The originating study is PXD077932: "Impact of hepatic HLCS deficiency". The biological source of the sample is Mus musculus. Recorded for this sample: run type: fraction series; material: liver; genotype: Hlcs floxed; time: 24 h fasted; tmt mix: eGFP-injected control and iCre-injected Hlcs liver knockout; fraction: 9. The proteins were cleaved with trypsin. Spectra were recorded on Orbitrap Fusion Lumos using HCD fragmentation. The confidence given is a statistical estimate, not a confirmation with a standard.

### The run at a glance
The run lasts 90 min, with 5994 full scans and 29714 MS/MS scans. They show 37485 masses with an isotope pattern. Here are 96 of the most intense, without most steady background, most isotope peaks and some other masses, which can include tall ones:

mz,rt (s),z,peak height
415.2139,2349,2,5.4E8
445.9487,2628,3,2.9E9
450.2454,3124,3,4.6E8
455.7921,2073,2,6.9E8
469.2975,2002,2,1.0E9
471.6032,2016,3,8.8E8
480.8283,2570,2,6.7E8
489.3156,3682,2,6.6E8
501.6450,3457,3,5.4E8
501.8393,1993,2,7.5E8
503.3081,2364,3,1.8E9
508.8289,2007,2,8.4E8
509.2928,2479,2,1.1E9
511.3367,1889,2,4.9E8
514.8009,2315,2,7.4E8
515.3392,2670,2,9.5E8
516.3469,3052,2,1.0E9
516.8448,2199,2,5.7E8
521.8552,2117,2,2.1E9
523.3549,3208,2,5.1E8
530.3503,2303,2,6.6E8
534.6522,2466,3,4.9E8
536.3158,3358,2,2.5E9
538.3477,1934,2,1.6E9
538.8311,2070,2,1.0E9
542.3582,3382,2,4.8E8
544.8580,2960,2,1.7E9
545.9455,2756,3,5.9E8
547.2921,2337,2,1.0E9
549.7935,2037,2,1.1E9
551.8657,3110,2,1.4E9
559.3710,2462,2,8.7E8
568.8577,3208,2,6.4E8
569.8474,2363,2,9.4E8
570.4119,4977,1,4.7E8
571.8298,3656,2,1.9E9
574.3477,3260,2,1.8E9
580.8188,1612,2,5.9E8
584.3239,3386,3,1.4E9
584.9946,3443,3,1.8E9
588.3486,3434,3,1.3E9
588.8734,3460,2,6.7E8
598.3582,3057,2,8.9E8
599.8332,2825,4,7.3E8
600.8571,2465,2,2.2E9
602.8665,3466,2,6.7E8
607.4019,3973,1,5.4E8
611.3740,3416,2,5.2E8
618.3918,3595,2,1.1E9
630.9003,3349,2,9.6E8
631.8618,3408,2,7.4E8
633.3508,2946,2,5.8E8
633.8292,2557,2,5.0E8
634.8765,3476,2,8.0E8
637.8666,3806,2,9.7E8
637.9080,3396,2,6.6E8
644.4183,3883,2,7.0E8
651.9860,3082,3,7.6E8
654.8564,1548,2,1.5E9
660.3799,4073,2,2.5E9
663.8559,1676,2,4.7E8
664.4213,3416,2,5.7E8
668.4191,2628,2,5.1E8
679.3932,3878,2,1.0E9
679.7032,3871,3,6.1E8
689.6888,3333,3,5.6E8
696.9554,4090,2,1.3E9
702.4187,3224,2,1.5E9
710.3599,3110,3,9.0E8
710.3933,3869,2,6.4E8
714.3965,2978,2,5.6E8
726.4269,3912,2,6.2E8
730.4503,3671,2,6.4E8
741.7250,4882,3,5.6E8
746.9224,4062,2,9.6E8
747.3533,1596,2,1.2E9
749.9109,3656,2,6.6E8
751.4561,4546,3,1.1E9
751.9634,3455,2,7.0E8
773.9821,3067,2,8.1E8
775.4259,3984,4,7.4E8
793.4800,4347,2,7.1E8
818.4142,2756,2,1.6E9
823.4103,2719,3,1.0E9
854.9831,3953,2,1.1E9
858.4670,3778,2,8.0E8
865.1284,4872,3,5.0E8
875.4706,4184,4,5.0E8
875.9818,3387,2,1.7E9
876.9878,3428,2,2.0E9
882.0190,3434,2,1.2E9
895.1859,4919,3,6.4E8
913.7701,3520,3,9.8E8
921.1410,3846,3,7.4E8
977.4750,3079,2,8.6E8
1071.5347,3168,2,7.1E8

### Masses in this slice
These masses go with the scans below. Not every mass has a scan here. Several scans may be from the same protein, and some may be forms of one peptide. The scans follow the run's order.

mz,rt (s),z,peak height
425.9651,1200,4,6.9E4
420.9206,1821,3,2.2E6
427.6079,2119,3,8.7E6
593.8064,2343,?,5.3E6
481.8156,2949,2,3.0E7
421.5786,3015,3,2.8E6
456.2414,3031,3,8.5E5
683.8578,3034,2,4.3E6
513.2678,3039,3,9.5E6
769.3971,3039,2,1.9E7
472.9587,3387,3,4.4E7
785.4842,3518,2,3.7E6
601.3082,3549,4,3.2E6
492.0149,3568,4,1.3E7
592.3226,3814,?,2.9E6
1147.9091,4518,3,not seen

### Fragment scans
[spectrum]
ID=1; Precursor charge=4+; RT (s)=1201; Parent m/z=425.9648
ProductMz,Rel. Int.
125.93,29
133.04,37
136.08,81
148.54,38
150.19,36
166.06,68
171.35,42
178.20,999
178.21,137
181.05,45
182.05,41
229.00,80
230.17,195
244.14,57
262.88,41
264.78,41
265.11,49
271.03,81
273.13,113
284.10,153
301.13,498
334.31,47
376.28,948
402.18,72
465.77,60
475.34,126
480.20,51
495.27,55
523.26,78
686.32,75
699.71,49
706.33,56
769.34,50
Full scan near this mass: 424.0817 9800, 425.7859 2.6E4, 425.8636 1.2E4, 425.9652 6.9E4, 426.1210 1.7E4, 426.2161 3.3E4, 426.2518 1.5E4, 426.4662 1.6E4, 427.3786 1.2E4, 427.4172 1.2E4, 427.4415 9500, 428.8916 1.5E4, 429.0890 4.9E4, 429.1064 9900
Identified fragments:
133.04 → immonium C(cam)
136.08 → immonium Y
230.17 → whole tag
273.13 → a2
301.13 → b2
376.28 → y1
402.18 → b3
475.34 → y2
686.32 → b6
Likeliest peptide: YHTINGHNC(cam)EVK(tmt)
Est. probability: 0.85

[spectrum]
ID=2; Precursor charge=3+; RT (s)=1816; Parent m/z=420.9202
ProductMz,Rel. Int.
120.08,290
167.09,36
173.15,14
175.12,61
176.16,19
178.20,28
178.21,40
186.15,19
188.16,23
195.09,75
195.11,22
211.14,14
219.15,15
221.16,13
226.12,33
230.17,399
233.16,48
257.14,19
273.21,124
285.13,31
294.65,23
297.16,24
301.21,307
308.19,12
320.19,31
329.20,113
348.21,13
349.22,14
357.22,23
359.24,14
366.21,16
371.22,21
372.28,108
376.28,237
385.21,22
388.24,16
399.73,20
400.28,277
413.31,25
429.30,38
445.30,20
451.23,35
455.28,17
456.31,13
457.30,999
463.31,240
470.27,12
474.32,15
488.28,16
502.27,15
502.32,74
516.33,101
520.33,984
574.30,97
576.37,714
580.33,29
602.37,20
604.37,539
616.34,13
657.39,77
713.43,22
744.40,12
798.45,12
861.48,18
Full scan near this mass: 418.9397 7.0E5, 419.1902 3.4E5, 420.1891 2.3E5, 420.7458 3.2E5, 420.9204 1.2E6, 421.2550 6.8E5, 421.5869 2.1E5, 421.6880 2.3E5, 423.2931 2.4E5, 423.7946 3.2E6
Identified fragments:
120.08 → immonium F
167.09 → int. HG-CO
195.09 → int. HG
230.17 → whole tag
257.14 → int. FH-CO
273.21 → a1
285.13 → int. FH
301.21 → b1
320.19 → y4-H2O^2
329.20 → y4^2
371.22 → b5^2
372.28 → a2
376.28 → y1
399.73 → b6^2
400.28 → b2
429.30 → a3
445.30 → y2-H2O
457.30 → b3
463.31 → y2
502.32 → y3-H2O
520.33 → y3
576.37 → a4
604.37 → b4
657.39 → y4
798.45 → b6
861.48 → y6
Likeliest peptide: (tmt)-AVGFHGSK(tmt)
Est. probability: 0.99

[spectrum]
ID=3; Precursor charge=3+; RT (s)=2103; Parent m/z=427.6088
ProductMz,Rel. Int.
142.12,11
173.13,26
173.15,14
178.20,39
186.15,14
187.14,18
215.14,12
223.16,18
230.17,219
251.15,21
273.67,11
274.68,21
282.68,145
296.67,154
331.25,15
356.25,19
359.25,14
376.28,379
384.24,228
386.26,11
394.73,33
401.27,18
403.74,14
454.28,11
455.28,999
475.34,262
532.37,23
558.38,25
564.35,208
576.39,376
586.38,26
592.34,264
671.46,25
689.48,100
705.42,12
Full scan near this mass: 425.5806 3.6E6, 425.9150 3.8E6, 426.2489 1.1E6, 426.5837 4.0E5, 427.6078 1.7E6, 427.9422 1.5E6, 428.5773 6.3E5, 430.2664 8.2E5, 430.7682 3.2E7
Identified fragments:
187.14 → int. LT-CO
215.14 → int. LT
223.16 → int. HL-CO
230.17 → whole tag
251.15 → int. HL
296.67 → b4^2
356.25 → a2
359.25 → y1-NH3
376.28 → y1
384.24 → b2
394.73 → b6-H2O^2
403.74 → b6^2
455.28 → b3
475.34 → y2
558.38 → y3-H2O
564.35 → a4
576.39 → y3
592.34 → b4
671.46 → y4-H2O
689.48 → y4
705.42 → b5
Likeliest peptide: (tmt)-PGAHLTVK(tmt)
Est. probability: 0.99

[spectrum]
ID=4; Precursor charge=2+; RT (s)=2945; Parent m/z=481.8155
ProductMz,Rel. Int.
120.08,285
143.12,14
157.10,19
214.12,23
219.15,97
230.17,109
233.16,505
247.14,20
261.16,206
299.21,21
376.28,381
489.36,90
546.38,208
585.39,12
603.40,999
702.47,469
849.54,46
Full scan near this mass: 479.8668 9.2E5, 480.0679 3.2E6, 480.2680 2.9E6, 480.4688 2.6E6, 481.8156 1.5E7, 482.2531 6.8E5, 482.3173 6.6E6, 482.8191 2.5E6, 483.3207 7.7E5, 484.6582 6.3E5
Identified fragments:
120.08 → immonium F
157.10 → int. VG
214.12 → int. VGG
219.15 → int. FV-CO
230.17 → whole tag
233.16 → a2
247.14 → int. FV
261.16 → b2
376.28 → y1
489.36 → y2
546.38 → y3
585.39 → y4-H2O
603.40 → y4
702.47 → y5
849.54 → y6
Likeliest peptide: LFVGGIK(tmt)
Est. probability: 0.65
Alternative assignments: IFVGGIK(tmt) (0.30)
I/L variants: identical fragment masses.

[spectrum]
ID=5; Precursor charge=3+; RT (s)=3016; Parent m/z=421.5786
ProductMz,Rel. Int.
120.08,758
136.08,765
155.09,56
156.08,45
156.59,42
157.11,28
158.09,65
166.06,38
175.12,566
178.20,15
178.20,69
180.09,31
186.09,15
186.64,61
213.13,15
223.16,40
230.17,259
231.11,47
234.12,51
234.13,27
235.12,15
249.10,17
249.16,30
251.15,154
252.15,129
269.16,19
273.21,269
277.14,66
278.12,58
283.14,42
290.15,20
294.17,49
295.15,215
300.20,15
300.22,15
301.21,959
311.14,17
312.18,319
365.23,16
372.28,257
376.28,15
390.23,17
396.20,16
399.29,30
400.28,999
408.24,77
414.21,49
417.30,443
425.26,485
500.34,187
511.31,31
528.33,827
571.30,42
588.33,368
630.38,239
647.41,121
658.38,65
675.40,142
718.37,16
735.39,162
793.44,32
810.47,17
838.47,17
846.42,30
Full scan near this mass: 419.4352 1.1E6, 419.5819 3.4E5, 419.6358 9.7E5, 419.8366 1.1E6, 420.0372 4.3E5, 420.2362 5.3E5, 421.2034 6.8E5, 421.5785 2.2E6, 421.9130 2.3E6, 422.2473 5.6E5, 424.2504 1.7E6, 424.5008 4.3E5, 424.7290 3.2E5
Identified fragments:
120.08 → immonium F
136.08 → immonium Y
156.59 → y2^2
157.11 → y1-H2O
158.09 → y1-NH3
175.12 → y1
213.13 → y3^2
223.16 → int. LH-CO
230.17 → whole tag
251.15 → int. LH
273.21 → a1
283.14 → int. FY-CO
294.17 → y2-H2O
295.15 → y2-NH3
301.21 → b1
311.14 → int. FY
312.18 → y2
372.28 → a2
400.28 → b2
408.24 → y3-NH3
414.21 → int. YLH
425.26 → y3
500.34 → a3
511.31 → b3-NH3
528.33 → b3
571.30 → y4-NH3
588.33 → y4
647.41 → a4
658.38 → b4-NH3
675.40 → b4
718.37 → y5-NH3
735.39 → y5
810.47 → a5
838.47 → b5
846.42 → y6-NH3
Likeliest peptide: (tmt)-AVQFYLHR
Est. probability: 0.99

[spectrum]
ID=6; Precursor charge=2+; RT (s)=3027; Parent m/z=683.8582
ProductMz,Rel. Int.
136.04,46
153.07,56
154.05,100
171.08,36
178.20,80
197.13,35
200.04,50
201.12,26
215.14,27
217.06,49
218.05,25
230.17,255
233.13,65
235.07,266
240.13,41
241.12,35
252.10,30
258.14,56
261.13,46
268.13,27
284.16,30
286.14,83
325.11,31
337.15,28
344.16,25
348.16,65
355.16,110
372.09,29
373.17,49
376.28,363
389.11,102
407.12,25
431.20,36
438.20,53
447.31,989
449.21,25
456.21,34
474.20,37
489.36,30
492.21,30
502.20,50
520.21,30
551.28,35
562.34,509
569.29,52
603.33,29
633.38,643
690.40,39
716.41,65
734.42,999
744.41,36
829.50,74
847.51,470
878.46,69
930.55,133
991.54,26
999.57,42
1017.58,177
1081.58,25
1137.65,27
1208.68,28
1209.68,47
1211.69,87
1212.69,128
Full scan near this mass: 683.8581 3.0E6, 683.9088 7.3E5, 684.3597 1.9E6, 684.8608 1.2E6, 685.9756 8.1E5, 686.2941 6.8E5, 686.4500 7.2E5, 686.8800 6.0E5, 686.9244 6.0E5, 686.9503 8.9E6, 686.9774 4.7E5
Identified fragments:
197.13 → int. LT-H2O
201.12 → int. IS
215.14 → int. LT
217.06 → int. SM(ox)-H2O
230.17 → whole tag
233.13 → int. M(ox)L-CO
235.07 → int. SM(ox)
258.14 → a3
261.13 → int. M(ox)L
268.13 → b3-H2O
286.14 → b3
348.16 → int. ISM(ox)
355.16 → b4-H2O
373.17 → b4
376.28 → y1
447.31 → y2
449.21 → int. SM(ox)LT
456.21 → b5-CH4SO
492.21 → a5
502.20 → b5-H2O
520.21 → b5
562.34 → y3
569.29 → b6-CH4SO
633.38 → y4
716.41 → y5-H2O
734.42 → y5
829.50 → y6-H2O
847.51 → y6
930.55 → y7-CH4SO
1017.58 → y8-CH4SO
1081.58 → y8
Likeliest peptide: DGISM(ox)LTADAK(tmt)
Est. probability: 0.99

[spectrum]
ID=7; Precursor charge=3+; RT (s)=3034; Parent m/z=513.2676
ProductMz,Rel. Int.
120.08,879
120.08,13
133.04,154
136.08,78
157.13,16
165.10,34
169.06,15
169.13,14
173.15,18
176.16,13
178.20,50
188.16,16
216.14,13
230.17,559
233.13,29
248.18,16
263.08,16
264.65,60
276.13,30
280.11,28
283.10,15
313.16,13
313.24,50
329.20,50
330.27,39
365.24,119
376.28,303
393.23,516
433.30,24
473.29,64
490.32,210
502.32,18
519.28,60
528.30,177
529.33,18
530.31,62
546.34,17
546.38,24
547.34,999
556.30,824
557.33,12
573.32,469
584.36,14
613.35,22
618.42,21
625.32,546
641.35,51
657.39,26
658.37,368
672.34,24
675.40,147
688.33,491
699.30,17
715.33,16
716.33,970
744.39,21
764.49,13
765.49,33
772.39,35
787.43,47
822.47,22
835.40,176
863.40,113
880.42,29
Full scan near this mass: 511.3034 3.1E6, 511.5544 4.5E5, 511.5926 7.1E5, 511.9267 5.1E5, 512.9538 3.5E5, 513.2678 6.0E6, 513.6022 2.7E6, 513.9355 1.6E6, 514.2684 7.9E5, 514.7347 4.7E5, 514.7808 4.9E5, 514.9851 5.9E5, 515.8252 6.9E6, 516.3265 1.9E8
Identified fragments:
120.08 → immonium F
133.04 → immonium C(cam)
136.08 → immonium Y
230.17 → whole tag
276.13 → int. FQ
365.24 → a1
376.28 → y1
393.23 → b1
473.29 → y2-NH3
490.32 → y2
528.30 → a2
529.33 → y3-H2O
530.31 → y3-NH3
547.34 → y3
556.30 → b2
657.39 → y4-H2O
658.37 → y4-NH3
675.40 → y4
688.33 → a3
716.33 → b3
822.47 → y5
835.40 → a4
863.40 → b4
Likeliest peptide: (tmt)-YYC(cam)FQGNK(tmt)
Est. probability: 0.99

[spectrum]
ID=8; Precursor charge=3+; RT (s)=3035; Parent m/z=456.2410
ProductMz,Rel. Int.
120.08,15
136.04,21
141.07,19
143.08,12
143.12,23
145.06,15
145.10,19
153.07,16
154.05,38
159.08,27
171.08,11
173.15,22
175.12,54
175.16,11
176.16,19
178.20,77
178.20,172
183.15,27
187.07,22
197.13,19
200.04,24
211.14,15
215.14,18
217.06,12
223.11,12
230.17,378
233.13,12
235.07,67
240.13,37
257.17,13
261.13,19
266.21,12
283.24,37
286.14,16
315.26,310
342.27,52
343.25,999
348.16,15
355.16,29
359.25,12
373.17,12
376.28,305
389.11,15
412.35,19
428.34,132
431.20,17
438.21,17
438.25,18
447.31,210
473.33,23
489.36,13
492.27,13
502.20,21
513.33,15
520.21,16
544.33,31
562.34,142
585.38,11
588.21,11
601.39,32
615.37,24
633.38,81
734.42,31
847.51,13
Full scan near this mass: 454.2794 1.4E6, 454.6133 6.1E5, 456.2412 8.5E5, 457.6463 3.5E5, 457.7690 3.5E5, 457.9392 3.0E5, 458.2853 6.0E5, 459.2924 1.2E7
The same neutral mass as scan 6, at another charge and at about the same time. Recurring here: scan 6's b4, b5, y1, y2, y3, y4, y5 and y6.
Identified fragments:
145.06 → a2
230.17 → whole tag
286.14 → b3
348.16 → int. ISM(ox)
355.16 → b4-H2O
359.25 → y1-NH3
373.17 → b4
376.28 → y1
447.31 → y2
502.20 → b5-H2O
520.21 → b5
544.33 → y3-H2O
562.34 → y3
615.37 → y4-H2O
633.38 → y4
734.42 → y5
847.51 → y6
Likeliest peptide: DGISM(ox)LTADAK(tmt)
Est. probability: 0.99

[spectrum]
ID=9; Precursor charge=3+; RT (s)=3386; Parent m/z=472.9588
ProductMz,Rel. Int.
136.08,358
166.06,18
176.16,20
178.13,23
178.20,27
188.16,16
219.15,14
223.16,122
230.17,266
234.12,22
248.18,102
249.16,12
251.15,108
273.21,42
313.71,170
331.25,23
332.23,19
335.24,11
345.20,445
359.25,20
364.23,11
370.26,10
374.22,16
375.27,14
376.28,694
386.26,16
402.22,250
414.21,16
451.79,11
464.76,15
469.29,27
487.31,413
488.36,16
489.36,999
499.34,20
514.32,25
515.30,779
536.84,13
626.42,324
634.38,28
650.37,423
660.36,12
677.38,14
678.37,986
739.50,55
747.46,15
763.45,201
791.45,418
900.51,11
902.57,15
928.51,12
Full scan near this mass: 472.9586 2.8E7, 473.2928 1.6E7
Identified fragments:
136.08 → immonium Y
223.16 → int. LH-CO
230.17 → whole tag
251.15 → int. LH
313.71 → y3^2
345.20 → b1
359.25 → y1-NH3
364.23 → int. LHL
370.26 → y4^2
374.22 → a2
376.28 → y1
402.22 → b2
414.21 → int. YLH
451.79 → y5^2
464.76 → b6^2
487.31 → a3
489.36 → y2
515.30 → b3
536.84 → y7^2
626.42 → y3
650.37 → a4
660.36 → b4-H2O
678.37 → b4
739.50 → y4
763.45 → a5
791.45 → b5
900.51 → a6
902.57 → y5
928.51 → b6
Likeliest peptide: (tmt)-N(deam)GIYLHLK(tmt)
Est. probability: 0.99

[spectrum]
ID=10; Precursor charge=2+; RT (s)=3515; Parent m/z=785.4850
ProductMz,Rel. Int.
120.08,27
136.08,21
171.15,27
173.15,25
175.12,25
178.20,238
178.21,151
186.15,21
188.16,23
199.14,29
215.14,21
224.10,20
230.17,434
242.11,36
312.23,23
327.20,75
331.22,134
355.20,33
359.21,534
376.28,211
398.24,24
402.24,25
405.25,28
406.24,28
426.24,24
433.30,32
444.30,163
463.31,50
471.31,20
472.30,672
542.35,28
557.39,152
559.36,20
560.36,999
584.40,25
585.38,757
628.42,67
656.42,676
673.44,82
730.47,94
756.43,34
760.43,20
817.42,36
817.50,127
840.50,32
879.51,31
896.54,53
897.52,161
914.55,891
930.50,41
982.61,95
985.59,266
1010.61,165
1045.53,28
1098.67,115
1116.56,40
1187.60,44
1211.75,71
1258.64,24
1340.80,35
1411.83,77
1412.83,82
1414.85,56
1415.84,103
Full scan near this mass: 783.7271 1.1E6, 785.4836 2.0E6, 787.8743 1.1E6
Identified fragments:
224.10 → int. PSG-H2O
230.17 → whole tag
242.11 → int. PSG
331.22 → a1
355.20 → int. PSGL
359.21 → b1
376.28 → y1
444.30 → a2
463.31 → y2
472.30 → b2
542.35 → y3-H2O
557.39 → a3
560.36 → y3
585.38 → b3
628.42 → a4
656.42 → b4
673.44 → y4
730.47 → y5
817.50 → y6
840.50 → b6
879.51 → b7-H2O
896.54 → y7-H2O
897.52 → b7
914.55 → y7
982.61 → a8
985.59 → y8
1010.61 → b8
1098.67 → y9
1211.75 → y10
Likeliest peptide: (tmt)-ELLAPSGLPSK(tmt)
Est. probability: 0.99

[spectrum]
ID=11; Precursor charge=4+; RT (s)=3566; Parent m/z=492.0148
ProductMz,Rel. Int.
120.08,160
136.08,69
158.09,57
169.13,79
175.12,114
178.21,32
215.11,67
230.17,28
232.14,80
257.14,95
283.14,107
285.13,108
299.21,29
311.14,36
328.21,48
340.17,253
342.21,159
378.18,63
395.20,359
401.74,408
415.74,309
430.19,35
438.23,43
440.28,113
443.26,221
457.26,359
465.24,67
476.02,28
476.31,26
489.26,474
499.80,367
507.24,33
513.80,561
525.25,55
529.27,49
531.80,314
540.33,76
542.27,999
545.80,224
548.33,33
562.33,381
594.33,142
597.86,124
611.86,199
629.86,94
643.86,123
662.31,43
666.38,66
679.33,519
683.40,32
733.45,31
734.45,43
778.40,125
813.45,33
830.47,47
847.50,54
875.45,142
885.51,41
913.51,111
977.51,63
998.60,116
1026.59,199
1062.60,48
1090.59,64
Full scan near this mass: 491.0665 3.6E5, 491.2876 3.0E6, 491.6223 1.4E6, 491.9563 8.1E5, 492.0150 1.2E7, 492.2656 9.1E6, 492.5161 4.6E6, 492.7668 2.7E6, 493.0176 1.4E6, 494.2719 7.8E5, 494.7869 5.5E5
Identified fragments:
120.08 → immonium F
136.08 → immonium Y
158.09 → y1-NH3
175.12 → y1
215.11 → y2-NH3
230.17 → whole tag
232.14 → y2
257.14 → int. HF-CO
283.14 → int. FY-CO
285.13 → int. HF
311.14 → int. FY
340.17 → y5^2
342.21 → b4^2
378.18 → y3-NH3
395.20 → y3
415.74 → b5^2
438.23 → y7^2
440.28 → b2-NH3
476.02 → precursor-CH4SO^4
489.26 → b6^2
525.25 → y4-NH3
542.27 → y4
545.80 → b7^2
594.33 → b8^2
643.86 → b9^2
662.31 → y5-NH3
666.38 → b4-NH3
679.33 → y5
683.40 → b4
778.40 → y6
813.45 → b5-NH3
830.47 → b5
875.45 → y7
913.51 → b6-CH4SO
977.51 → b6
1026.59 → b7-CH4SO
1062.60 → a7
1090.59 → b7
Likeliest peptide: (tmt)-ARPEFM(ox)LPVHFYGR
Est. probability: 0.99

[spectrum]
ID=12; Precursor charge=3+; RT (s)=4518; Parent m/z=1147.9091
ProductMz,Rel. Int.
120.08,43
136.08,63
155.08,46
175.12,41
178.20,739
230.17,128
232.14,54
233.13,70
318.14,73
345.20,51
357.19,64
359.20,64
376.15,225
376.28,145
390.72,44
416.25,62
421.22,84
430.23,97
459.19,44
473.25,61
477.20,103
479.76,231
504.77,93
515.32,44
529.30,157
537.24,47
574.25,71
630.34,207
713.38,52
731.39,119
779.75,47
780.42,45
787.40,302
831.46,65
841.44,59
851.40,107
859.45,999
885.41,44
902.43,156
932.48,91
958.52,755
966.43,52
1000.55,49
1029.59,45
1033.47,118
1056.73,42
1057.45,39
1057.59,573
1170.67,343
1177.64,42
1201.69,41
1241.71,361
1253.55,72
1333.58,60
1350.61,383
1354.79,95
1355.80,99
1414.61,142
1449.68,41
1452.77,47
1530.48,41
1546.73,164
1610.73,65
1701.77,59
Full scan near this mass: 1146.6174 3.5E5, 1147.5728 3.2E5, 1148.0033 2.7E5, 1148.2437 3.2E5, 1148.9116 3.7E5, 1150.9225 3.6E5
Identified fragments:
136.08 → immonium Y
155.08 → int. PG
175.12 → y1
230.17 → whole tag
318.14 → int. PGY
359.20 → y3-CH4SO
376.15 → int. PYD
416.25 → b1
473.25 → y4-CH4SO
477.20 → int. PYDT
515.32 → b2
537.24 → y4
574.25 → int. PYDTP
630.34 → b3
713.38 → b4-H2O
731.39 → b4
787.40 → y7-CH4SO
831.46 → a5
841.44 → b5-H2O
851.40 → y7
859.45 → b5
902.43 → y8-CH4SO
958.52 → b6
966.43 → y8
1029.59 → a7
1033.47 → y9-CH4SO
1057.59 → b7
1170.67 → b8
1241.71 → b9
1253.55 → y11-CH4SO
1350.61 → y12-CH4SO
1354.79 → b10
1355.80 → b10 13C
1414.61 → y12
1449.68 → y13-CH4SO
1546.73 → y14-CH4SO
1610.73 → y14
Likeliest peptide: (tmt)-WVDTQVVLALPYDTPVPGYMN(deam)NTVNTM(ox)R with an M+1 precursor
Est. probability: 0.85

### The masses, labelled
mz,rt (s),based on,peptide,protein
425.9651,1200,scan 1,YHTINGHNC(cam)EVK(tmt),Hnrnpa3
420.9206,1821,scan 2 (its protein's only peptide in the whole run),(tmt)-AVGFHGSK(tmt),Tssc4 (rests on one peptide)
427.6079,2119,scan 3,(tmt)-PGAHLTVK(tmt),Hnrnpa3 (or a close relative)
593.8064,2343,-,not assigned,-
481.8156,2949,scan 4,LFVGGIK(tmt) (I or L uncertain),Hnrnpa3 (or a close relative)
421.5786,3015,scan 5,(tmt)-AVQFYLHR,Cyp4a10
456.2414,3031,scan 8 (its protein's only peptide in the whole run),DGISM(ox)LTADAK(tmt),F11r (rests on one peptide)
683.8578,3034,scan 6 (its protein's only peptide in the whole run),DGISM(ox)LTADAK(tmt),F11r (rests on one peptide)
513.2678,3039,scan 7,(tmt)-YYC(cam)FQGNK(tmt),Hpx
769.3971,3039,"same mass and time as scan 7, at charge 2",(tmt)-YYC(cam)FQGNK(tmt),Hpx
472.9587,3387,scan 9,(tmt)-N(deam)GIYLHLK(tmt),Cyp4a10
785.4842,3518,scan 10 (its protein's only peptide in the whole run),(tmt)-ELLAPSGLPSK(tmt),Kif21a (rests on one peptide)
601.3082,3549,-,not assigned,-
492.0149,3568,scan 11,(tmt)-ARPEFM(ox)LPVHFYGR,Pygl
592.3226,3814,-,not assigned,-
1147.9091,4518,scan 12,(tmt)-WVDTQVVLALPYDTPVPGYMN(deam)NTVNTM(ox)R with an M+1 precursor,Pygl

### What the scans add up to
- Scans 1, 3 and 4: 3 peptides of Heterogeneous nuclear ribonucleoprotein A3 (Hnrnpa3, Q8BG05). These scans cover residues 119-126, 128-134 and 188-199 of its 379 residues. 2 of the peptides could also come from a close relative.
- Scans 5 and 9: 2 peptides of Cytochrome P450 4A10 (Cyp4a10, O88833). These scans cover residues 34-41 and 499-506 of its 509 residues.
- Scans 11 and 12: 2 peptides of Glycogen phosphorylase, liver form (Pygl, Q9ET01). These scans cover residues 193-206 and 216-243 of its 850 residues.